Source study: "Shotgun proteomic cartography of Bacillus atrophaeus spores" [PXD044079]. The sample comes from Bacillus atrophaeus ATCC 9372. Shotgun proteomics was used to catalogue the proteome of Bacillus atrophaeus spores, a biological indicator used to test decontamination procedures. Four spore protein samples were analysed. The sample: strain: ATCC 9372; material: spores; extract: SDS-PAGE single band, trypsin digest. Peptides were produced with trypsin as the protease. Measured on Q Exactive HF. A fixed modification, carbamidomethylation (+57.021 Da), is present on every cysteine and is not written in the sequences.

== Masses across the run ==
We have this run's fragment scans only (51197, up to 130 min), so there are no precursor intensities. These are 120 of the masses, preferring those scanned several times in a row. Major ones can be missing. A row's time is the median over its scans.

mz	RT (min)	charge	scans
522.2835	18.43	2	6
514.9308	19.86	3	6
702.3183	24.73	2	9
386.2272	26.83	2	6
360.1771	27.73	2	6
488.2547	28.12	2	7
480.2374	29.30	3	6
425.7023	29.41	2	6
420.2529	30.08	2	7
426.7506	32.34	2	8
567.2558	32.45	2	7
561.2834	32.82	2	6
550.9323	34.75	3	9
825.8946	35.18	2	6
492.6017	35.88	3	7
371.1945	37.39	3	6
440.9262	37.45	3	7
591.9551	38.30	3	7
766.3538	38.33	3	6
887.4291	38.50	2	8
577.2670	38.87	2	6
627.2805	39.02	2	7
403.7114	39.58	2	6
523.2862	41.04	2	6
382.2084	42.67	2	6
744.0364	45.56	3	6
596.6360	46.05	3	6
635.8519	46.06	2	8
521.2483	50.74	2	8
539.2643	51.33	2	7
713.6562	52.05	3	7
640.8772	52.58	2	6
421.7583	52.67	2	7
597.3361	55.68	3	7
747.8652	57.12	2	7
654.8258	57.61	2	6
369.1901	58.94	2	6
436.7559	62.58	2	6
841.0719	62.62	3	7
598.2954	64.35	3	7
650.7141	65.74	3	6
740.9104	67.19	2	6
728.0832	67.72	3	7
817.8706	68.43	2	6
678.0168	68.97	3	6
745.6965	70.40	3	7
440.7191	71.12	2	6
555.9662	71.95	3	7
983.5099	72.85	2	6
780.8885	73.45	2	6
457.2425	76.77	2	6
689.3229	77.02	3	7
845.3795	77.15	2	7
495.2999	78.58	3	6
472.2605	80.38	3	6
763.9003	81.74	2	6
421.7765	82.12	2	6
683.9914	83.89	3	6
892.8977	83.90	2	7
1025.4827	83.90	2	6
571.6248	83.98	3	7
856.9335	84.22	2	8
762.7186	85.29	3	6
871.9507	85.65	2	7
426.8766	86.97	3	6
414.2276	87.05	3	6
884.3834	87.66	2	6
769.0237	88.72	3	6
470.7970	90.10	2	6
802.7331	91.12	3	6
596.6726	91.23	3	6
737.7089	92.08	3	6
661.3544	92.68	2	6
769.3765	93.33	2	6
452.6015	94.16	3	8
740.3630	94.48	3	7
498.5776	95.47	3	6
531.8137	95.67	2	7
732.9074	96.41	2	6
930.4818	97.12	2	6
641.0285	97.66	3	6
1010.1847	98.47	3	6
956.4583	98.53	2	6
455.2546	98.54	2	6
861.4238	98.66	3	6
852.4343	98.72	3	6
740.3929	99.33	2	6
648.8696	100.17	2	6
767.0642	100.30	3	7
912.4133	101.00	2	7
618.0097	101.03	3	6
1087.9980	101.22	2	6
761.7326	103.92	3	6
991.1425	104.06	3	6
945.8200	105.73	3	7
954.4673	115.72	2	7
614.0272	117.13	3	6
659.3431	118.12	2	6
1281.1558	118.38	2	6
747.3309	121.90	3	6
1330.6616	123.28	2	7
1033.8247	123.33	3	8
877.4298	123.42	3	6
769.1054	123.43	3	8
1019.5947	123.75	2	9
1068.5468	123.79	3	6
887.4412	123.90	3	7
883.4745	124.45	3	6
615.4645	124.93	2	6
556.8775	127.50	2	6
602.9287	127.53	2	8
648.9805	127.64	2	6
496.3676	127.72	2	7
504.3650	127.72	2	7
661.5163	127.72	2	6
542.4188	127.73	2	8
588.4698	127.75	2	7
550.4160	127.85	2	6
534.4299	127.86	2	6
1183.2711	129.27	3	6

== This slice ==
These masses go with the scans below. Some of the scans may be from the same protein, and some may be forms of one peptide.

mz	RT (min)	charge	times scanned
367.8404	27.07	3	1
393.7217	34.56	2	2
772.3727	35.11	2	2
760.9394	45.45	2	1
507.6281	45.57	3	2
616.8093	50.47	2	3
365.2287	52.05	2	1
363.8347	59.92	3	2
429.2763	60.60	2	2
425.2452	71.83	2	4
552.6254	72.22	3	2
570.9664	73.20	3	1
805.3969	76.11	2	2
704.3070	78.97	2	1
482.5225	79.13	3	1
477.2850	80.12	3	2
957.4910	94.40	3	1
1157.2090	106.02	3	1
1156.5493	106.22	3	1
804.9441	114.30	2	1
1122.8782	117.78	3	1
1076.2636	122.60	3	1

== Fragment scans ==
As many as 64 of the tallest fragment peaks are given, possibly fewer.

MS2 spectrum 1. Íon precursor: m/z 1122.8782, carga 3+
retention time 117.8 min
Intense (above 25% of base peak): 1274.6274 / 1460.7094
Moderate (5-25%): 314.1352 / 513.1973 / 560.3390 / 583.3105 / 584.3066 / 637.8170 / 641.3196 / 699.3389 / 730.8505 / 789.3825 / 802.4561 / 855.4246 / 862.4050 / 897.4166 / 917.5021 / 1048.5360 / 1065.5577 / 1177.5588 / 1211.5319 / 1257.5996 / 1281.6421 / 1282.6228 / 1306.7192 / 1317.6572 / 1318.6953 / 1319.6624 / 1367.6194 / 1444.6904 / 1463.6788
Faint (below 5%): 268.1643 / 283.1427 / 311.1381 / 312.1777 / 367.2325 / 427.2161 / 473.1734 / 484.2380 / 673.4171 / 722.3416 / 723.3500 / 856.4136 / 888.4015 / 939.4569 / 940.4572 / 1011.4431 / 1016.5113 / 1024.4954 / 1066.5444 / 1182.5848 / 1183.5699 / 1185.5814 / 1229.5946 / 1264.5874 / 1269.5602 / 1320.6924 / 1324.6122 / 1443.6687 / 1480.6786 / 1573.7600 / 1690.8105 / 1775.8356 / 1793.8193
Peak identities: 1274.6274 = y(11), 1460.7094 = y(12), 637.8170 = y(11)(2+), 583.3105 = b(6), 1048.5360 = y(9), 917.5021 = y(8), 730.8505 = y(12)(2+), 1281.6421 = b(13), 1177.5588 = y(10), 897.4166 = b(17)(2+), 513.1973 = YFSD internal, 1444.6904 = b(14), 560.3390 = y(5), 314.1352 = b(3), 641.3196 = b(13)(2+), 802.4561 = y(7), 1257.5996 = y(11)-NH3, 283.1427 = YF-CO internal, 673.4171 = y(6), 940.4572 = b(10), 427.2161 = b(4), 1775.8356 = y(15), 1573.7600 = b(15)-H2O, 1182.5848 = b(12), 484.2380 = b(5), 1443.6687 = y(12)-NH3, 1793.8193 = b(17), 367.2325 = PIGV internal, 311.1381 = YF internal, 888.4015 = b(17)-H2O(2+), 722.3416 = y(12)-NH3(2+), 268.1643 = PIG internal
Proposed sequence: TDPIGVGKDGQNVYFSDIWPEMDEINSIVK
Confidence in the match: 99%
Protein: Aconitate hydratase (BATR1942_07030, A0ABM5LX00)

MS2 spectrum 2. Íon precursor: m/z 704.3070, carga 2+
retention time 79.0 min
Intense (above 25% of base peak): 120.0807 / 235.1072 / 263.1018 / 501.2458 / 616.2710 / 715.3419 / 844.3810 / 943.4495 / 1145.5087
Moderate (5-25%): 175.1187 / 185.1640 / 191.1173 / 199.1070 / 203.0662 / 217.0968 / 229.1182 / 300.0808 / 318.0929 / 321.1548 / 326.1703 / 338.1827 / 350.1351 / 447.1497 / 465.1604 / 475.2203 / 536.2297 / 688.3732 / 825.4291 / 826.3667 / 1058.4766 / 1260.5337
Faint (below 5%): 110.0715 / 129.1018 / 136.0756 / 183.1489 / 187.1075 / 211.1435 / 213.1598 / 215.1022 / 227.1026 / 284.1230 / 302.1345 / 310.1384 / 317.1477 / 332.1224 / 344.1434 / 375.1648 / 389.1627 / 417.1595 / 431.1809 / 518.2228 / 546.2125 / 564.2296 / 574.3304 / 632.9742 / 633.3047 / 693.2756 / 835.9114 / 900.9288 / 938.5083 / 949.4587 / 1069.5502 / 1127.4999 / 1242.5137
Peak identities: 120.0807 = imm F, 844.3810 = y(6), 263.1018 = b(2), 1145.5087 = y(9), 715.3419 = y(5), 235.1072 = a(2), 501.2458 = y(3), 943.4495 = y(7), 616.2710 = y(4), 465.1604 = b(4), 1058.4766 = y(8), 1260.5337 = y(10), 175.1187 = y(1), 447.1497 = b(4)-H2O, 318.0929 = DSD internal, 338.1827 = y(2), 826.3667 = y(6)-H2O, 350.1351 = b(3), 203.0662 = DS internal, 321.1548 = y(2)-NH3, 300.0808 = DSD-H2O internal, 229.1182 = VE internal, 187.1075 = DV-CO internal, 417.1595 = DSDV internal, 302.1345 = SDV internal, 332.1224 = b(3)-H2O, 1242.5137 = y(10)-H2O, 136.0756 = imm Y, 344.1434 = DVE internal, 215.1022 = DV internal, 284.1230 = SDV-H2O internal, 564.2296 = b(5), 1127.4999 = y(9)-H2O, 546.2125 = b(5)-H2O, 693.2756 = b(6)
Proposed sequence: FDSDVEVDYYR
Confidence in the match: 99%
Protein: Aconitate hydratase (BATR1942_07030, A0ABM5LX00)
Further peaks fit a co-eluting peptide: IVPETEEEIMLHNTAVQR [z=3] - 213.1598 = b(2), 574.3304 = y(5), 688.3732 = y(6), 825.4291 = y(7), 938.5083 = y(8), 1069.5502 = y(9)

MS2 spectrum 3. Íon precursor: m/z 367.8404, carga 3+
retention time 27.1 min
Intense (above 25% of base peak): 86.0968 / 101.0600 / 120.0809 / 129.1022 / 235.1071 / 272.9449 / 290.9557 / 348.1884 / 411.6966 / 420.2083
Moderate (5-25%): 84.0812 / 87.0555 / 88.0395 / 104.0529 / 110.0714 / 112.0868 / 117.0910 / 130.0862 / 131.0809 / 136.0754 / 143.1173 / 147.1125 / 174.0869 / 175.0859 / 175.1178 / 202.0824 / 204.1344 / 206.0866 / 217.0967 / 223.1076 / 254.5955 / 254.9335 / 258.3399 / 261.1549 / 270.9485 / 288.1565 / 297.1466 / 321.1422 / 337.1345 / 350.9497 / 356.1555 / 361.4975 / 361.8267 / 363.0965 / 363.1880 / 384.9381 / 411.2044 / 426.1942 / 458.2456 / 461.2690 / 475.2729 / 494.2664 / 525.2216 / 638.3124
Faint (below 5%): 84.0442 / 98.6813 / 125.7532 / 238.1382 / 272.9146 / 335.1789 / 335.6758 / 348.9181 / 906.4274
Peak identities: 420.2083 = y(7)(2+), 235.1071 = a(2), 120.0809 = imm F, 411.6966 = y(7)-NH3(2+), 175.1178 = y(1), 363.1880 = y(6)(2+), 136.0754 = imm Y, 458.2456 = y(4)-NH3, 88.0395 = a(1), 112.0868 = imm R-NH3, 87.0555 = imm N, 475.2729 = y(4), 411.2044 = y(7)-H2O(2+), 238.1382 = y(4)(2+)
Proposed sequence: DFNSYGSRR
Confidence in the match: 98%
Protein: Aconitate hydratase (BATR1942_07030, A0ABM5LX00)
Further peaks fit a co-eluting peptide: MGHAGAIISGGK [z=3] - 147.1125 = y(1), 204.1344 = y(2), 261.1549 = y(3), 348.1884 = y(4), 461.2690 = y(5), 525.2216 = b(6)

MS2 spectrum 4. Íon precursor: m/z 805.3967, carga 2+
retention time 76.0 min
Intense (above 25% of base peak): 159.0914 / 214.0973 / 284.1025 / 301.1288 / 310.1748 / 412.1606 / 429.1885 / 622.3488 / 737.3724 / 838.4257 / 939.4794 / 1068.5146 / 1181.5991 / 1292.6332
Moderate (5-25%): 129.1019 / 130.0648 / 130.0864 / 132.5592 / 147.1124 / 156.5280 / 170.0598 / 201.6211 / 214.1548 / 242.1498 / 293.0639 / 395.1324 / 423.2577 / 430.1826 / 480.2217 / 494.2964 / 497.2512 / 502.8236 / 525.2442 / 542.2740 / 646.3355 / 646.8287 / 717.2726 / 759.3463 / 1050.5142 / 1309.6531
Peak identities: 1068.5146 = y(9), 159.0914 = imm W, 284.1025 = b(2)-NH3, 301.1288 = b(2), 1181.5991 = y(10), 939.4794 = y(8), 429.1885 = b(3), 310.1748 = y(2), 412.1606 = b(3)-NH3, 838.4257 = y(7), 622.3488 = y(5), 737.3724 = y(6), 1292.6332 = y(11)-NH3, 147.1124 = y(1), 1050.5142 = y(9)-H2O, 1309.6531 = y(11), 525.2442 = b(4)-NH3, 494.2964 = y(4), 214.1548 = QI-CO internal, 129.1019 = y(1)-H2O, 130.0864 = y(1)-NH3, 242.1498 = QI internal, 646.8287 = y(11)-NH3(2+), 423.2577 = y(3), 646.3355 = y(11)-H2O(2+), 542.2740 = b(4)
Proposed sequence: WNQIETTDQALYK
Confidence in the match: 99%
Protein: Aconitate hydratase (BATR1942_07030, A0ABM5LX00)

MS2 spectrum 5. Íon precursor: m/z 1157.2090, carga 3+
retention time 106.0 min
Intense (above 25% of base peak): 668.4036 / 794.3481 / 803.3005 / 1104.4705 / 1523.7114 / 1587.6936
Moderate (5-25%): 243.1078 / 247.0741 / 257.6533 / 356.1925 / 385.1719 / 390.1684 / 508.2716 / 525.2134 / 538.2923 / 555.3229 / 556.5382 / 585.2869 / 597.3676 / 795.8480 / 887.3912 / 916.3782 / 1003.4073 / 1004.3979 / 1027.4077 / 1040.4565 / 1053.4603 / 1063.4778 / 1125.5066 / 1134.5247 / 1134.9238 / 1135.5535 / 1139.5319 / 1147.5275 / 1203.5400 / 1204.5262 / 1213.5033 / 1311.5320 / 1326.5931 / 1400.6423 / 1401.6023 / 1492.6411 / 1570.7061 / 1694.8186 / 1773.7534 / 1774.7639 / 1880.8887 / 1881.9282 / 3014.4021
Peak identities: 1587.6936 = y(14), 1104.4705 = y(9), 803.3005 = y(6), 794.3481 = y(14)(2+), 668.4036 = b(6), 1040.4565 = y(9)-CH4SO, 1003.4073 = y(8), 1774.7639 = y(15) iso1, 243.1078 = NQ internal, 1880.8887 = b(17), 525.2134 = y(4), 1203.5400 = y(10), 1773.7534 = y(15), 887.3912 = y(15)(2+), 597.3676 = b(5), 1694.8186 = b(16), 1570.7061 = y(14)-NH3, 916.3782 = y(7), 1139.5319 = y(10)-CH4SO, 1492.6411 = y(27)(2+), 585.2869 = PTGEVT internal, 3014.4021 = b(28), 356.1925 = NQI internal
Proposed sequence: IKNQIAPGTEGGYTTYWPTGEVTSIYDACM(ox)K picked at isotope +2
Confidence in the match: 90%
Protein: Aconitate hydratase (BATR1942_07030, A0ABM5LX00)

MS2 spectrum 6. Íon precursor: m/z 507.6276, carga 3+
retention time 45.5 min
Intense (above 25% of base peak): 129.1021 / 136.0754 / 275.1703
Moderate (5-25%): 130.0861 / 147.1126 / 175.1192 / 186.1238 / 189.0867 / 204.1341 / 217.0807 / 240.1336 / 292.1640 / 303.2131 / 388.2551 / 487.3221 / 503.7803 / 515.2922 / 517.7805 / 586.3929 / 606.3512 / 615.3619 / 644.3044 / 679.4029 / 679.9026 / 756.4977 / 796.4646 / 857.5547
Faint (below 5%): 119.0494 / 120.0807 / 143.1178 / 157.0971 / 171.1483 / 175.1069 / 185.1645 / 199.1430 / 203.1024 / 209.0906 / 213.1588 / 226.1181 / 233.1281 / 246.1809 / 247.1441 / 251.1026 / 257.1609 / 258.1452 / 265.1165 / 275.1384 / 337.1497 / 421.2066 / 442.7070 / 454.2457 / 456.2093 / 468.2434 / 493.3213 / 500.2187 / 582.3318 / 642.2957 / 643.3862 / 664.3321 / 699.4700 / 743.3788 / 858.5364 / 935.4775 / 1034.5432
Peak identities: 129.1021 = y(1)-H2O, 136.0754 = imm Y, 275.1703 = y(3), 388.2551 = y(4), 487.3221 = y(5), 130.0861 = y(1)-NH3, 204.1341 = y(2), 586.3929 = y(6), 147.1126 = y(1), 756.4977 = y(8), 606.3512 = y(12)-H2O(2+), 857.5547 = y(9), 615.3619 = y(12)(2+), 292.1640 = b(2), 517.7805 = b(9)(2+), 679.9026 = y(13)(2+) iso1, 679.4029 = y(13)(2+), 186.1238 = y(2)-H2O, 935.4775 = b(8), 1034.5432 = b(9), 275.1384 = b(2)-NH3, 185.1645 = LV-CO internal, 664.3321 = b(5), 258.1452 = y(3)-NH3, 213.1588 = LV internal, 171.1483 = VV-CO internal, 493.3213 = y(10)(2+), 199.1430 = VV internal, 257.1609 = y(3)-H2O, 699.4700 = y(7), 468.2434 = b(8)(2+), 421.2066 = b(3)
Proposed sequence: YKEDKTGLVVIAGK
Confidence in the match: 99%
Protein: Aconitate hydratase (BATR1942_07030, A0ABM5LX00)

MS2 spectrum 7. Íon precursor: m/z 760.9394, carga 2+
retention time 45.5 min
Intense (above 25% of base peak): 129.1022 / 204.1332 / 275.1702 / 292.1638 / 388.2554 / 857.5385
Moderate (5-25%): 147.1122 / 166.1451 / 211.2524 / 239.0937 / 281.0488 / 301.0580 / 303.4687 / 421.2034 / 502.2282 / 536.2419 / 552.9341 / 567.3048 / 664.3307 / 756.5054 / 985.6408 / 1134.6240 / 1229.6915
Same neutral mass as scan 6, in a different charge state and at about the same time. The peaks in common include scan 6's b(3), b(5), y(1), y(2), y(3), y(4), y(8) and y(9).
Peak identities: 129.1022 = y(1)-H2O, 275.1702 = y(3), 204.1332 = y(2), 857.5385 = y(9), 388.2554 = y(4), 292.1638 = b(2), 1229.6915 = y(12), 664.3307 = b(5), 421.2034 = b(3), 147.1122 = y(1), 756.5054 = y(8), 985.6408 = y(10), 567.3048 = b(10)(2+), 536.2419 = b(4)
Proposed sequence: YKEDKTGLVVIAGK
Confidence in the match: 99%
Protein: Aconitate hydratase (BATR1942_07030, A0ABM5LX00)

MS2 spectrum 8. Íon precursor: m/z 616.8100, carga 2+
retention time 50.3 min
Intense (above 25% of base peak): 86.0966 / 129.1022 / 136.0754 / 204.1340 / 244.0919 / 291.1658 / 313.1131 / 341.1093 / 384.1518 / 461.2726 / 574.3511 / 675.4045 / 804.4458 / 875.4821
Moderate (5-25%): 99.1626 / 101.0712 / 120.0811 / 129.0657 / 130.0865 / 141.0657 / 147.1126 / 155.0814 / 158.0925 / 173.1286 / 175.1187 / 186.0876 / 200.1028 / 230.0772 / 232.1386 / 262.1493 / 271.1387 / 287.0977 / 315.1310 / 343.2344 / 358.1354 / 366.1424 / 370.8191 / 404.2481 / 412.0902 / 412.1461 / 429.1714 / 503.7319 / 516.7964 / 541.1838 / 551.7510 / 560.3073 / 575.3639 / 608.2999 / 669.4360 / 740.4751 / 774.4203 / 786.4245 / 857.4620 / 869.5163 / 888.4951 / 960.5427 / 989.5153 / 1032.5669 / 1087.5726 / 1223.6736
Peak identities: 804.4458 = y(8), 675.4045 = y(7), 461.2726 = y(5), 291.1658 = y(3), 875.4821 = y(9), 574.3511 = y(6), 341.1093 = b(4)-NH3, 129.1022 = y(1)-H2O, 86.0966 = imm L/I, 204.1340 = y(2), 244.0919 = b(3), 412.1461 = b(5)-NH3, 129.0657 = b(2), 358.1354 = b(4), 147.1126 = y(1), 404.2481 = y(4), 429.1714 = b(5), 230.0772 = DN internal, 101.0712 = a(2), 608.2999 = prec-NH3(2+), 130.0865 = y(1)-NH3, 989.5153 = y(10), 186.0876 = NA internal, 541.1838 = b(6)-NH3, 315.1310 = NAE internal, 158.0925 = NA-CO internal, 287.0977 = GDN internal
Proposed sequence: AGDNAETLGLSGK
Confidence in the match: 99%
Protein: Aconitate hydratase (BATR1942_07030, A0ABM5LX00)
Further peaks fit a co-eluting peptide: LSYEAGRIPVK [z=2] - 343.2344 = y(3), 669.4360 = y(6), 740.4751 = y(7), 869.5163 = y(8)

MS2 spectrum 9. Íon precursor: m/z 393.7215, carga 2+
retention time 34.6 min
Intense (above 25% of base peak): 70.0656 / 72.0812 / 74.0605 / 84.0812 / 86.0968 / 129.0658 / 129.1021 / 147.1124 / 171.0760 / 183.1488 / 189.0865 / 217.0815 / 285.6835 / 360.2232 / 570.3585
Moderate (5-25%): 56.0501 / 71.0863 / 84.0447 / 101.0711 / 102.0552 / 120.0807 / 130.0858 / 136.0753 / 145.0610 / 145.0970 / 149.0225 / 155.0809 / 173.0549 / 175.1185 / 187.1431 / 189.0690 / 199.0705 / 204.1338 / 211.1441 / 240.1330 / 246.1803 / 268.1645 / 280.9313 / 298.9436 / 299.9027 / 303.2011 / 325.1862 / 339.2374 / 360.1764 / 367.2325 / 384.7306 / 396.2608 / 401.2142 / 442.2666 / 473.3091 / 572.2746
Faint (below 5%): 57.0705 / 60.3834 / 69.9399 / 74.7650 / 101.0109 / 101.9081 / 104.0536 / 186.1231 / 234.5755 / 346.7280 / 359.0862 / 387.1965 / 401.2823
Peak identities: 285.6835 = y(6)(2+), 360.2232 = y(4), 189.0865 = a(2), 217.0815 = b(2), 570.3585 = y(6), 129.1021 = y(1)-H2O, 70.0656 = imm P, 86.0968 = imm L/I, 74.0605 = a(1), 84.0812 = imm K-NH3, 183.1488 = PI-CO internal, 147.1124 = y(1), 72.0812 = imm V, 204.1338 = y(2), 473.3091 = y(5), 211.1441 = PI internal, 268.1645 = PIG internal, 367.2325 = PIGV internal, 130.0858 = y(1)-NH3, 303.2011 = y(3), 199.0705 = b(2)-H2O, 186.1231 = y(2)-H2O
Proposed sequence: TDPIGVGK
Confidence in the match: 99%
Protein: Aconitate hydratase (BATR1942_07030, A0ABM5LX00)

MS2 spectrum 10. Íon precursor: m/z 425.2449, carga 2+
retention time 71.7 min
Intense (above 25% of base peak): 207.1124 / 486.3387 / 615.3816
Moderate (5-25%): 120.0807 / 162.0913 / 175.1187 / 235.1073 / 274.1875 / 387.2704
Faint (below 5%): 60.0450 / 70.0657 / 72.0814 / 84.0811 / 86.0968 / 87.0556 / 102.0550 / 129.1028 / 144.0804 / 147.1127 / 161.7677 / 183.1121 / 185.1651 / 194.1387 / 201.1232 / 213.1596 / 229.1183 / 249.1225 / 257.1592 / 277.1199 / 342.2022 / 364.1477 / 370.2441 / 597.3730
Peak identities: 207.1124 = a(2), 615.3816 = y(5), 486.3387 = y(4), 235.1073 = b(2), 387.2704 = y(3), 120.0807 = imm F, 175.1187 = y(1), 274.1875 = y(2), 364.1477 = b(3), 597.3730 = y(5)-H2O, 86.0968 = imm L/I, 72.0814 = imm V, 257.1592 = y(2)-NH3, 277.1199 = FE internal, 249.1225 = FE-CO internal, 60.0450 = a(1), 370.2441 = y(3)-NH3, 213.1596 = VL internal, 102.0550 = imm E, 342.2022 = EVL internal, 229.1183 = EV internal, 185.1651 = VL-CO internal, 201.1232 = EV-CO internal
Proposed sequence: SFEVLVR
Confidence in the match: 99%
Protein: Aconitate hydratase (BATR1942_07030, A0ABM5LX00)

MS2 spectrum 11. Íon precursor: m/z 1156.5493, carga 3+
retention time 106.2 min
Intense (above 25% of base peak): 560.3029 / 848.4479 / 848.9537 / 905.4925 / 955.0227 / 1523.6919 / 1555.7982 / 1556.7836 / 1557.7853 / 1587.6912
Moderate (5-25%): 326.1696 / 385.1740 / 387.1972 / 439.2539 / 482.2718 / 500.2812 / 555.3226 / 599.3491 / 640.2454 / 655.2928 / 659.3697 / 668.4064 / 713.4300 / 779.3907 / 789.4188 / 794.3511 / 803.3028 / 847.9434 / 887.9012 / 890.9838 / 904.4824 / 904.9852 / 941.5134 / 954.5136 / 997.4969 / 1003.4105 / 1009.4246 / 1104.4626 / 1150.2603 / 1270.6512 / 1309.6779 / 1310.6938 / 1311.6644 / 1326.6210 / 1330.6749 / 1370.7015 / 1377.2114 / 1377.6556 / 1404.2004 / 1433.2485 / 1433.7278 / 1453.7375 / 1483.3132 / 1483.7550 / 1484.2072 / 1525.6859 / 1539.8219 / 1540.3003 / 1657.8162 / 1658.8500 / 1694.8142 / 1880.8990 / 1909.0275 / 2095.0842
Peak identities: 1587.6912 = y(14), 1523.6919 = y(14)-CH4SO, 668.4064 = b(6), 803.3028 = y(6), 794.3511 = y(14)(2+), 1104.4626 = y(9), 1003.4105 = y(8), 1880.8990 = b(17), 640.2454 = y(5), 1694.8142 = b(16), 1311.6644 = b(13)-H2O
Proposed sequence: IKNQIAPGTEGGYTTYWPTGEVTSIYDACM(ox)K
Confidence in the match: 60%
Protein: Aconitate hydratase (BATR1942_07030, A0ABM5LX00), if the peptide is right

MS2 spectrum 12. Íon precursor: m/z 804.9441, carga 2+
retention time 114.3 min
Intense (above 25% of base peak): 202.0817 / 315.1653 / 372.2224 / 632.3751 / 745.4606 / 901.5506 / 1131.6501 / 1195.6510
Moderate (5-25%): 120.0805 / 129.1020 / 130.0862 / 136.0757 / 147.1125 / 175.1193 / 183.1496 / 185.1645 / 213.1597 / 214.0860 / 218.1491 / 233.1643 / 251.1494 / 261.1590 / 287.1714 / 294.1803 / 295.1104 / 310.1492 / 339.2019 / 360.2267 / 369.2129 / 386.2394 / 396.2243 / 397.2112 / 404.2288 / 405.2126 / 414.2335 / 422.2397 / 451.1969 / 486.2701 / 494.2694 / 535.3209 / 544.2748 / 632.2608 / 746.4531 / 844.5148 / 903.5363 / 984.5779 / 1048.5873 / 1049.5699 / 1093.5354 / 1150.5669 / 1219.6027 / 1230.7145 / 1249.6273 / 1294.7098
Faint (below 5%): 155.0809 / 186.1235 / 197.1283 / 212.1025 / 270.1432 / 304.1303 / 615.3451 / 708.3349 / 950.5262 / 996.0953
Peak identities: 632.3751 = y(5), 202.0817 = b(2), 315.1653 = b(3), 901.5506 = y(8), 1195.6510 = y(10), 745.4606 = y(6), 1131.6501 = y(10)-CH4SO, 120.0805 = imm F, 339.2019 = PLQ internal, 1048.5873 = y(9), 129.1020 = y(1)-H2O, 294.1803 = y(2), 414.2335 = b(4), 185.1645 = LV-CO internal, 287.1714 = a(3), 360.2267 = LVF internal, 422.2397 = y(3), 147.1125 = y(1), 486.2701 = PLQF internal, 404.2288 = y(3)-H2O, 130.0862 = y(1)-NH3, 295.1104 = FM(ox) internal, 405.2126 = y(3)-NH3, 386.2394 = a(4), 844.5148 = y(7), 397.2112 = b(4)-NH3, 1230.7145 = y(11)-CH4SO, 396.2243 = b(4)-H2O, 451.1969 = VFM(ox)G internal, 1294.7098 = y(11), 544.2748 = b(5)-NH3, 535.3209 = y(4), 213.1597 = LV internal, 708.3349 = b(6), 304.1303 = M(ox)GV internal, 615.3451 = y(5)-NH3
Proposed sequence: SNLVFM(ox)GVLPLQFK
Confidence in the match: 99%
Protein: Aconitate hydratase (BATR1942_07030, A0ABM5LX00)

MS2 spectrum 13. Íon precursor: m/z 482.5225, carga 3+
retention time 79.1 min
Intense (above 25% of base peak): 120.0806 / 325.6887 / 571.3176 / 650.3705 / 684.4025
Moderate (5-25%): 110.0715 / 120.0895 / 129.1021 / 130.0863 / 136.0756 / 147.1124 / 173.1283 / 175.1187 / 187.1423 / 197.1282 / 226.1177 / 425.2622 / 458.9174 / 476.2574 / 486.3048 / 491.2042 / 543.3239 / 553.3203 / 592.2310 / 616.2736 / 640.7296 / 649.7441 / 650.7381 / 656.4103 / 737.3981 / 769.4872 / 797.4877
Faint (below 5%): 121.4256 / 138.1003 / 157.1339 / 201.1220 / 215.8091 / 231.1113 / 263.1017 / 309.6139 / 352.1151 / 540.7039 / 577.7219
Against scan 2, this peptide measures about 37.95 Da heavier. Recurring here: scan 2's b(2), y(1) and y(4).
Peak identities: 120.0806 = imm F, 175.1187 = y(1), 592.2310 = y(9)(2+), 649.7441 = y(10)(2+), 491.2042 = y(7)(2+), 136.0756 = imm Y, 616.2736 = y(4), 263.1017 = b(2)
Proposed sequence: FDSDVEVDYYR + a calcium ion in place of two protons (+37.947 Da) (site open)
Confidence in the match: 60%
Protein: Aconitate hydratase (BATR1942_07030, A0ABM5LX00), if the peptide is right

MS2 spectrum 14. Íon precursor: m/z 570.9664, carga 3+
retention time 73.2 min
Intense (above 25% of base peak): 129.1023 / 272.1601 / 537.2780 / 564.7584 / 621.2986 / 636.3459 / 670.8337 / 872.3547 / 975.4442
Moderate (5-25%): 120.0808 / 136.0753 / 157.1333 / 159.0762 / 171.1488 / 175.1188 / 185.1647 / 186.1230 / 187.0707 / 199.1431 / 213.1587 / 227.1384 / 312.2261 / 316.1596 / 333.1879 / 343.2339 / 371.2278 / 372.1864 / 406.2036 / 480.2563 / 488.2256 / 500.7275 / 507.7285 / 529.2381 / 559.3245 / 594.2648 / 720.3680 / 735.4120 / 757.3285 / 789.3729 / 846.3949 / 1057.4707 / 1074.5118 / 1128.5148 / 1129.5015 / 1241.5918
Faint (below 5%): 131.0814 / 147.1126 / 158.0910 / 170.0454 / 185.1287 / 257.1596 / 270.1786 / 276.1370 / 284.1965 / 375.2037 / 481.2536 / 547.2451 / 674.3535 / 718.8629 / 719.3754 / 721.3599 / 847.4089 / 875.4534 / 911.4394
Peak identities: 272.1601 = b(3), 564.7584 = y(11)(2+), 872.3547 = y(8), 621.2986 = y(12)(2+), 670.8337 = y(13)(2+), 757.3285 = y(7), 1128.5148 = y(11), 1057.4707 = y(10), 185.1647 = LV-CO internal, 529.2381 = y(10)(2+), 594.2648 = y(6), 159.0762 = b(2), 720.3680 = y(14)(2+), 406.2036 = y(4), 213.1587 = LV internal, 136.0753 = imm Y, 371.2278 = b(4), 175.1188 = y(1), 171.1488 = VV-CO internal, 199.1431 = VV internal, 343.2339 = a(4), 186.1230 = GK internal, 500.7275 = y(9)(2+), 372.1864 = AGKD internal, 157.1333 = IA-CO internal, 312.2261 = LVV internal, 1241.5918 = y(12), 131.0814 = a(2), 158.0910 = y(1)-NH3, 257.1596 = AGK internal, 185.1287 = IA internal, 284.1965 = VIA internal, 270.1786 = GLV internal
Proposed sequence: TGLVVIAGKDYGMGSSR
Confidence in the match: 99%
Protein: Aconitate hydratase (BATR1942_07030, A0ABM5LX00)
Further peaks fit a co-eluting peptide: M(ox)KVALDDGEVVGFSAR [z=3] - 276.1370 = b(2), 333.1879 = y(3), 375.2037 = b(3), 480.2563 = y(4), 537.2780 = y(5), 559.3245 = b(5), 636.3459 = y(6), 674.3535 = b(6), 735.4120 = y(7), 846.3949 = b(8), 975.4442 = b(9), 1074.5118 = b(10)

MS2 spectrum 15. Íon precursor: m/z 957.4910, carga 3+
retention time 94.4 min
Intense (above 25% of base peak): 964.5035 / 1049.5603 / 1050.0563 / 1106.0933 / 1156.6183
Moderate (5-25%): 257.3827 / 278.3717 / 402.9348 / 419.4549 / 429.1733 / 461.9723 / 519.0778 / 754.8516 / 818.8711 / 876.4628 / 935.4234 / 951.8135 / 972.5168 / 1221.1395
Peak identities: 1050.0563 = y(19)(2+) iso1, 1049.5603 = y(19)(2+), 1156.6183 = y(21)(2+), 1106.0933 = y(20)(2+), 964.5035 = y(17)(2+), 1221.1395 = y(22)(2+), 429.1733 = b(5)
Proposed sequence: AGDNAETLGLSGKEVIEVDVDETVRPR picked at isotope +1
Confidence in the match: 60%
Protein: Aconitate hydratase (BATR1942_07030, A0ABM5LX00), if the peptide is right

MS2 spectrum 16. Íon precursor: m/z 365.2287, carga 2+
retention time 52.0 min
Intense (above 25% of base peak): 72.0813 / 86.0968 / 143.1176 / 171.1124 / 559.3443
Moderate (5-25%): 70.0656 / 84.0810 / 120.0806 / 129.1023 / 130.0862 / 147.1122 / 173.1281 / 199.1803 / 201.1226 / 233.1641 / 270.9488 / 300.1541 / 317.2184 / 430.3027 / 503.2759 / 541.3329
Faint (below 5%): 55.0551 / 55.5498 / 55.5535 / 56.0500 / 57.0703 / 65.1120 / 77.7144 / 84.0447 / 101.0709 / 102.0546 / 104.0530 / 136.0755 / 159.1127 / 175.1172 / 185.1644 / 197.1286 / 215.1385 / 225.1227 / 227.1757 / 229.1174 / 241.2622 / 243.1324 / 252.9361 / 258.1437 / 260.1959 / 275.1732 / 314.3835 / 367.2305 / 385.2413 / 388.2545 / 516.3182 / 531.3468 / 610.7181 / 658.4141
Peak identities: 143.1176 = a(2), 86.0968 = imm L/I, 72.0813 = imm V, 171.1124 = b(2), 559.3443 = y(5), 147.1122 = y(1), 129.1023 = y(1)-H2O, 430.3027 = y(4), 317.2184 = y(3), 300.1541 = b(3), 541.3329 = y(5)-H2O, 84.0810 = imm K-NH3, 201.1226 = VE-CO internal, 130.0862 = y(1)-NH3, 260.1959 = y(2), 84.0447 = imm E-H2O, 225.1227 = EL-H2O internal, 229.1174 = VE internal, 102.0546 = imm E, 658.4141 = y(6), 215.1385 = EL-CO internal, 243.1324 = EL internal
Proposed sequence: AVELGLK
Confidence in the match: 75%
Alternatives: AVELGIK (confidence 25%)
These differ only by I and L, which have the same mass.
Protein: Aconitate hydratase (BATR1942_07030, A0ABM5LX00)

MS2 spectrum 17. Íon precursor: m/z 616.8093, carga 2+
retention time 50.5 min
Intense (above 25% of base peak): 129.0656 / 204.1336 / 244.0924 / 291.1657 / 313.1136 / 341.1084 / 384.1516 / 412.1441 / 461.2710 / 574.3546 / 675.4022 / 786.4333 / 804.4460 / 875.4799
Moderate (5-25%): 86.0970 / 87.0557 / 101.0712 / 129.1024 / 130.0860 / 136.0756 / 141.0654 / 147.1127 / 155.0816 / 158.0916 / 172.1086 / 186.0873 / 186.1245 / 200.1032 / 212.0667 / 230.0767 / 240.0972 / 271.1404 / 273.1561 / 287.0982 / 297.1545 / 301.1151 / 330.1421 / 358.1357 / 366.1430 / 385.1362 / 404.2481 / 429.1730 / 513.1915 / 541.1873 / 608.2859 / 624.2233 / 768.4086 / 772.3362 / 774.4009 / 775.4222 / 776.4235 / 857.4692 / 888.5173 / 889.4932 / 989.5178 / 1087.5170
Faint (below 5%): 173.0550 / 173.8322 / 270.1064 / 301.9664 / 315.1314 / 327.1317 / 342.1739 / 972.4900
Same precursor as scan 8 and at about the same time. Recurring here: scan 8's y(3), y(4), y(5), y(6), y(7), y(8), y(9) and y(10).
Peak identities: 804.4460 = y(8), 675.4022 = y(7), 291.1657 = y(3), 461.2710 = y(5), 875.4799 = y(9), 574.3546 = y(6), 341.1084 = b(4)-NH3, 129.0656 = b(2), 412.1441 = b(5)-NH3, 244.0924 = b(3), 786.4333 = y(8)-H2O, 204.1336 = y(2), 429.1730 = b(5), 358.1357 = b(4), 129.1024 = y(1)-H2O, 230.0767 = DN internal, 147.1127 = y(1), 989.5178 = y(10), 404.2481 = y(4), 101.0712 = a(2), 541.1873 = b(6)-NH3, 287.0982 = GDN internal, 87.0557 = imm N, 186.0873 = NA internal, 158.0916 = NA-CO internal, 301.1151 = DNA internal, 273.1561 = y(3)-H2O, 86.0970 = imm L/I, 1087.5170 = y(11)-NH3, 186.1245 = y(2)-H2O, 857.4692 = y(9)-H2O, 330.1421 = a(4), 130.0860 = y(1)-NH3, 972.4900 = y(10)-NH3, 315.1314 = NAE internal, 173.0550 = GD internal
Proposed sequence: AGDNAETLGLSGK
Confidence in the match: 99%
Protein: Aconitate hydratase (BATR1942_07030, A0ABM5LX00)

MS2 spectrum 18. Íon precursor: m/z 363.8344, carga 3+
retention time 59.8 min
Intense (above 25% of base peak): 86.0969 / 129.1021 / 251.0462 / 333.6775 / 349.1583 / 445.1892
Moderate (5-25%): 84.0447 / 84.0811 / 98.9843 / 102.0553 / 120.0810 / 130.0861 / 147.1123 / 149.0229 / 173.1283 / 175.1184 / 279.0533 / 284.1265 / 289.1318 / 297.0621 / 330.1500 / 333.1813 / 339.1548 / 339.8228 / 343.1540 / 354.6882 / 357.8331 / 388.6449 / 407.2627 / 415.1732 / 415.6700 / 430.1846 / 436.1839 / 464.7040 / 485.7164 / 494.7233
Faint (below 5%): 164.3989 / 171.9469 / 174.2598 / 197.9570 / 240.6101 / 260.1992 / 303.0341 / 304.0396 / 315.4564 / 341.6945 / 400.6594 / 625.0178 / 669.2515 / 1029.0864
Peak identities: 86.0969 = imm L/I, 445.1892 = y(7)(2+), 173.1283 = a(2), 175.1184 = y(1), 120.0810 = imm F, 436.1839 = y(7)-H2O(2+), 84.0447 = imm E-H2O, 102.0553 = imm E, 485.7164 = y(8)-H2O(2+), 494.7233 = y(8)(2+), 357.8331 = prec-H2O(3+), 388.6449 = y(6)(2+), 330.1500 = y(8)(3+)
Proposed sequence: TVIAESFER with a calcium ion in place of two protons (+37.947 Da); the site is not settled
Confidence in the match: 90%
Protein: Aconitate hydratase (BATR1942_07030, A0ABM5LX00)

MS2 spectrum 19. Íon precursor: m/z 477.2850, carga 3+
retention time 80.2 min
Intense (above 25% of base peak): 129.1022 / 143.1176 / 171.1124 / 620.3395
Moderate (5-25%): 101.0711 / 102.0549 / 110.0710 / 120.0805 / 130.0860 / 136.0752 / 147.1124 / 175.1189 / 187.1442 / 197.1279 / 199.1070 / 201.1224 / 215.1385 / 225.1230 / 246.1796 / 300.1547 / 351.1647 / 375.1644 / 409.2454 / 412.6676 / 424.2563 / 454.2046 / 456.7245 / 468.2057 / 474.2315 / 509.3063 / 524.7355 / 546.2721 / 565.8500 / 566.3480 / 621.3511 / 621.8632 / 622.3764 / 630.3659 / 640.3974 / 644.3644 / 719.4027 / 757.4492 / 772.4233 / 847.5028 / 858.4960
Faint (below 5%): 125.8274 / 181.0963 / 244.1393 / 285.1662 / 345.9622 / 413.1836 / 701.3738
Peak identities: 143.1176 = a(2), 129.1022 = y(1)-H2O, 620.3395 = y(5), 171.1124 = b(2), 147.1124 = y(1), 136.0752 = imm Y, 719.4027 = y(6), 130.0860 = y(1)-NH3, 630.3659 = y(11)(2+), 847.5028 = y(7), 375.1644 = PNY internal, 246.1796 = y(2), 102.0549 = imm E, 300.1547 = b(3), 424.2563 = y(7)(2+), 621.8632 = y(11)-NH3(2+), 565.8500 = y(10)(2+), 509.3063 = y(9)(2+), 197.1279 = VP internal, 474.2315 = VPNY internal, 409.2454 = y(3)
Proposed sequence: AVELGLKVPNYVK
Confidence in the match: 99%
Protein: Aconitate hydratase (BATR1942_07030, A0ABM5LX00)

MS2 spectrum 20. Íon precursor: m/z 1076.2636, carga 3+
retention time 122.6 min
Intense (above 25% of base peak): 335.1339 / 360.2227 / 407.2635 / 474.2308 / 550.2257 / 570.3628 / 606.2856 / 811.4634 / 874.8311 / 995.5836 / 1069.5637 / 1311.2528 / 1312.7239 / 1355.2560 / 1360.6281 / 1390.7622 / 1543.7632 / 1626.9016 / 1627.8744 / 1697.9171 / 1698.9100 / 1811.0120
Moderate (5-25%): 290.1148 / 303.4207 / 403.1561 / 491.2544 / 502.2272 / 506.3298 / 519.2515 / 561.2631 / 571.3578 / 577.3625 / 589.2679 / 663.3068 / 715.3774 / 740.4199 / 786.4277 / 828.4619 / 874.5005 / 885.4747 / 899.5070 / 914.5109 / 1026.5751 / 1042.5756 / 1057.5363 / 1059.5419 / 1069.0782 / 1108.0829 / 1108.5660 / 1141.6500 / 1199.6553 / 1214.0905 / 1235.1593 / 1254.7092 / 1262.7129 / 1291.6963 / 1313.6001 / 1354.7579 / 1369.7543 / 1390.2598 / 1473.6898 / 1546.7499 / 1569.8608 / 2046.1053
Peak identities: 1311.2528 = y(26)(2+), 335.1339 = b(3), 570.3628 = y(6), 1626.9016 = y(16), 1698.9100 = y(17) iso1, 1390.7622 = y(28)(2+) iso1, 1355.2560 = y(27)(2+) iso1, 407.2635 = PPLV internal, 360.2227 = y(4), 1697.9171 = y(17), 606.2856 = b(6), 1811.0120 = y(18), 506.3298 = PPLVV internal, 519.2515 = b(5), 1141.6500 = y(11), 502.2272 = b(5)-NH3, 1569.8608 = y(15), 1369.7543 = y(13), 914.5109 = y(9), 1254.7092 = y(12), 786.4277 = y(8), 589.2679 = b(6)-NH3, 1354.7579 = y(27)(2+), 491.2544 = a(5), 1390.2598 = y(28)(2+), 577.3625 = PPLVVA internal, 1262.7129 = y(25)(2+)
Proposed sequence: GNYLASPPLVVAYALAGTVDINLKTDPIGVGK
Confidence in the match: 90%
Protein: Aconitate hydratase (BATR1942_07030, A0ABM5LX00)

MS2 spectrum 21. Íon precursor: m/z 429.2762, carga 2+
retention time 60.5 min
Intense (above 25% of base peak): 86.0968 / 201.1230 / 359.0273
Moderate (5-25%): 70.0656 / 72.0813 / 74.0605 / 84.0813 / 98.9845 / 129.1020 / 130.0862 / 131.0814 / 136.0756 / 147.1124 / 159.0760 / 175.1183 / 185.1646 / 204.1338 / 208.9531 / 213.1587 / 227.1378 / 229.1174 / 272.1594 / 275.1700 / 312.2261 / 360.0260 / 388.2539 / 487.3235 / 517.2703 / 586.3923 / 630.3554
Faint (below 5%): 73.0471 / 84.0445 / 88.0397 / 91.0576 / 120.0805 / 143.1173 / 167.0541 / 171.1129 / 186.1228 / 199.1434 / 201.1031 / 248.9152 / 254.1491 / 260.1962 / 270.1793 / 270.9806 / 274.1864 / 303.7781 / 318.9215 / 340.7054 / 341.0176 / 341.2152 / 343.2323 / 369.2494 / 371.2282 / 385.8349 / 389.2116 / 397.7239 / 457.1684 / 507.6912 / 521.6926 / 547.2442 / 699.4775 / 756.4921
Compared with scan 6, this peptide measures about 663.32 Da lighter. The peaks in common include that scan's y(1), y(2), y(3), y(4), y(5), y(6), y(7) and y(8). Moved by the same mass: scan 6's b(8) to 272.1594 (b(3) here), b(9) to 371.2282 (b(4) here).
Peak identities: 86.0968 = imm L/I, 275.1700 = y(3), 74.0605 = a(1), 487.3235 = y(5), 586.3923 = y(6), 72.0813 = imm V, 272.1594 = b(3), 129.1020 = y(1)-H2O, 159.0760 = b(2), 84.0813 = imm K-NH3, 204.1338 = y(2), 388.2539 = y(4), 185.1646 = LV-CO internal, 131.0814 = a(2), 147.1124 = y(1), 213.1587 = LV internal, 312.2261 = LVV internal, 130.0862 = y(1)-NH3, 186.1228 = y(2)-H2O, 270.1793 = GLV internal, 199.1434 = VV internal, 143.1173 = GL-CO internal, 341.2152 = VIAG internal, 699.4775 = y(7), 343.2323 = a(4), 369.2494 = GLVV internal, 171.1129 = GL internal, 371.2282 = b(4), 756.4921 = y(8), 254.1491 = b(3)-H2O
Proposed sequence: TGLVVIAGK
Confidence in the match: 99%
Protein: Aconitate hydratase (BATR1942_07030, A0ABM5LX00)

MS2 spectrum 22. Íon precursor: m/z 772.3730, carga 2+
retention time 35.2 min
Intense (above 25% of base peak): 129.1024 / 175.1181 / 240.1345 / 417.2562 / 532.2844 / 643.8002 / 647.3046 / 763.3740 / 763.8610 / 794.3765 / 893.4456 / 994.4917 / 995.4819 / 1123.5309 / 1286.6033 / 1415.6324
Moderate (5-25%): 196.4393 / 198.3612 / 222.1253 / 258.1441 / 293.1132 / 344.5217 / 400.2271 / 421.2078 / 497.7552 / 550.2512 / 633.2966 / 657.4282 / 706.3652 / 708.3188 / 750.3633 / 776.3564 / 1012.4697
Peak identities: 1286.6033 = y(10), 994.4917 = y(8), 794.3765 = y(6), 240.1345 = b(2)-H2O, 1415.6324 = y(11), 893.4456 = y(7), 175.1181 = y(1), 1123.5309 = y(9), 417.2562 = y(3), 532.2844 = y(4), 763.8610 = prec-NH3(2+), 647.3046 = y(5), 643.8002 = y(10)(2+), 763.3740 = prec-H2O(2+), 421.2078 = b(3), 550.2512 = b(4), 258.1441 = b(2), 750.3633 = b(6), 633.2966 = b(5)-H2O, 1012.4697 = b(8), 776.3564 = y(6)-H2O, 708.3188 = y(11)(2+), 497.7552 = y(8)(2+), 293.1132 = EY internal, 400.2271 = y(3)-NH3
Proposed sequence: KEYETVFDDNKR
Confidence in the match: 99%
Protein: Aconitate hydratase (BATR1942_07030, A0ABM5LX00)

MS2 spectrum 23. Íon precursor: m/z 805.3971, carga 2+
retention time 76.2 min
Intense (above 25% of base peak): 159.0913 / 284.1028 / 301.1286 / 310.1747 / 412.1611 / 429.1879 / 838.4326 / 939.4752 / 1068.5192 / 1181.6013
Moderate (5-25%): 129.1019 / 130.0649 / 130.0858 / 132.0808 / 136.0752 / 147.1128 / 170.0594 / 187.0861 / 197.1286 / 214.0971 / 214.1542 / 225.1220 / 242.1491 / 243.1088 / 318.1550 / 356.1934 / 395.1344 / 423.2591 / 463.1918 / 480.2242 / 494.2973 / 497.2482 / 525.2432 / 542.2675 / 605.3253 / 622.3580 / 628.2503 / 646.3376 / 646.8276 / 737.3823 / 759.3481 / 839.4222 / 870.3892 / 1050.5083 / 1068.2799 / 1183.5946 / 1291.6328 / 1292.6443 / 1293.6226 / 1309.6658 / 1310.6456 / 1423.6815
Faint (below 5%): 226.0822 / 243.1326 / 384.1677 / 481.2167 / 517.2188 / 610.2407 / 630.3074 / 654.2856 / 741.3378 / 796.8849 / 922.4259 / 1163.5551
Same precursor as scan 4 and at about the same time. Shared peaks include that scan's y(4), y(5), y(6), y(7), y(8), y(9), y(10) and y(11).
Peak identities: 1068.5192 = y(9), 159.0913 = imm W, 939.4752 = y(8), 301.1286 = b(2), 1181.6013 = y(10), 284.1028 = b(2)-NH3, 429.1879 = b(3), 310.1747 = y(2), 412.1611 = b(3)-NH3, 838.4326 = y(7), 1050.5083 = y(9)-H2O, 737.3823 = y(6), 622.3580 = y(5), 423.2591 = y(3), 147.1128 = y(1), 1309.6658 = y(11), 494.2973 = y(4), 243.1088 = NQ internal, 1292.6443 = y(11)-NH3, 646.8276 = y(11)-NH3(2+), 214.1542 = QI-CO internal, 129.1019 = y(1)-H2O, 356.1934 = NQI internal, 242.1491 = QI internal, 130.0858 = y(1)-NH3, 542.2675 = b(4), 136.0752 = imm Y, 525.2432 = b(4)-NH3, 605.3253 = y(5)-NH3, 225.1220 = IE-H2O internal, 243.1326 = IE internal, 796.8849 = prec-NH3(2+), 654.2856 = b(5)-NH3
Proposed sequence: WNQIETTDQALYK
Confidence in the match: 99%
Protein: Aconitate hydratase (BATR1942_07030, A0ABM5LX00)

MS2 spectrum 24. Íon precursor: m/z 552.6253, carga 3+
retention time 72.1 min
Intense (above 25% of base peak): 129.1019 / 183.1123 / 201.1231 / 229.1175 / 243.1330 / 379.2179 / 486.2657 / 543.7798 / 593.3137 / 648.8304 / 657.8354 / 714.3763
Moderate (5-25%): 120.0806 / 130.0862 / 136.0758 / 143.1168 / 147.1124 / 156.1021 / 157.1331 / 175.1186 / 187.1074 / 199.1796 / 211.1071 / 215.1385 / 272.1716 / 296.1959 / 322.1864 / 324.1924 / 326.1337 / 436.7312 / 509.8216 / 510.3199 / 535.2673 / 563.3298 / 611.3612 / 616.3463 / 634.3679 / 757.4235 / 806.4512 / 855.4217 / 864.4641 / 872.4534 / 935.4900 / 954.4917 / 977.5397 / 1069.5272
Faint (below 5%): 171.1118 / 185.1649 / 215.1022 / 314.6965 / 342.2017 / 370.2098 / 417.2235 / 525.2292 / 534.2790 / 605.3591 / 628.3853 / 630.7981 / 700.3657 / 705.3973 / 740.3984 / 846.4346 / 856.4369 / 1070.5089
Peak identities: 657.8354 = y(11)(2+), 593.3137 = y(10)(2+), 714.3763 = y(12)(2+), 201.1231 = a(2), 543.7798 = y(9)(2+), 486.2657 = y(8)(2+), 379.2179 = y(6)(2+), 243.1330 = IE internal, 648.8304 = y(11)-H2O(2+), 229.1175 = b(2), 215.1385 = IE-CO internal, 272.1716 = y(2), 324.1924 = b(3)-H2O, 211.1071 = b(2)-H2O, 855.4217 = y(7)-NH3, 535.2673 = y(9)-NH3(2+), 436.7312 = y(7)(2+), 872.4534 = y(7), 187.1074 = VD-CO internal, 175.1186 = y(1), 1069.5272 = y(9)-NH3, 954.4917 = y(8)-NH3, 611.3612 = y(5)-NH3, 757.4235 = y(6), 628.3853 = y(5), 314.6965 = y(5)(2+), 370.2098 = y(6)-H2O(2+), 740.3984 = y(6)-NH3, 215.1022 = VD internal, 342.2017 = b(3)
Proposed sequence: EVIEVDVDETVRPR
Confidence in the match: 99%
Protein: Aconitate hydratase (BATR1942_07030, A0ABM5LX00)

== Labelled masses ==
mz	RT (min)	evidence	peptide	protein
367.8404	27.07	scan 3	DFNSYGSRR	Aconitate hydratase (A0ABM5LX00)
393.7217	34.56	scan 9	TDPIGVGK	Aconitate hydratase (A0ABM5LX00)
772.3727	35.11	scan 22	KEYETVFDDNKR	Aconitate hydratase (A0ABM5LX00)
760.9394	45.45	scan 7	YKEDKTGLVVIAGK	Aconitate hydratase (A0ABM5LX00)
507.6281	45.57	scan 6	YKEDKTGLVVIAGK	Aconitate hydratase (A0ABM5LX00)
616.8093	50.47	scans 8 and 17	AGDNAETLGLSGK	Aconitate hydratase (A0ABM5LX00)
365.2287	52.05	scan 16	AVELGLK (I or L uncertain)	Aconitate hydratase (A0ABM5LX00)
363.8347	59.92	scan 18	TVIAESFER with a calcium ion in place of two protons (+37.947 Da); the site is not settled	Aconitate hydratase (A0ABM5LX00)
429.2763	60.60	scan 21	TGLVVIAGK	Aconitate hydratase (A0ABM5LX00)
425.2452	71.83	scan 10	SFEVLVR	Aconitate hydratase (A0ABM5LX00)
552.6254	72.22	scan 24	EVIEVDVDETVRPR	Aconitate hydratase (A0ABM5LX00)
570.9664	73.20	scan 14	TGLVVIAGKDYGMGSSR	Aconitate hydratase (A0ABM5LX00)
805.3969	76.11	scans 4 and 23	WNQIETTDQALYK	Aconitate hydratase (A0ABM5LX00)
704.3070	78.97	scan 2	FDSDVEVDYYR	Aconitate hydratase (A0ABM5LX00)
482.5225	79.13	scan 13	FDSDVEVDYYR and a calcium ion in place of two protons (+37.947 Da), position not fixed by the fragments (uncertain)	Aconitate hydratase (A0ABM5LX00), if the peptide is right
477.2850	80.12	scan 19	AVELGLKVPNYVK	Aconitate hydratase (A0ABM5LX00)
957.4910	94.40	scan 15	AGDNAETLGLSGKEVIEVDVDETVRPR picked at isotope +1 (uncertain)	Aconitate hydratase (A0ABM5LX00), if the peptide is right
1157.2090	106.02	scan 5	IKNQIAPGTEGGYTTYWPTGEVTSIYDACM(ox)K picked at isotope +2	Aconitate hydratase (A0ABM5LX00)
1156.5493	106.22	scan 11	IKNQIAPGTEGGYTTYWPTGEVTSIYDACM(ox)K (uncertain)	Aconitate hydratase (A0ABM5LX00), if the peptide is right
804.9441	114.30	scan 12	SNLVFM(ox)GVLPLQFK	Aconitate hydratase (A0ABM5LX00)
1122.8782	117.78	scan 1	TDPIGVGKDGQNVYFSDIWPEMDEINSIVK	Aconitate hydratase (A0ABM5LX00)
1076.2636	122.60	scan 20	GNYLASPPLVVAYALAGTVDINLKTDPIGVGK	Aconitate hydratase (A0ABM5LX00)

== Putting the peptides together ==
- Scans 1, 2, 3, 4, 5, 6, 7, 8, 9, 10, 12, 14, 16, 17, 18, 19, 20, 21, 22, 23 and 24: 18 peptides of Aconitate hydratase (BATR1942_07030, A0ABM5LX00). These scans cover residues 468-480, 560-613, 623-647, 717-725, 741-793, 807-815, 819-859 and 875-892 of its 907 residues. Scans 11, 13 and 15 may belong here too.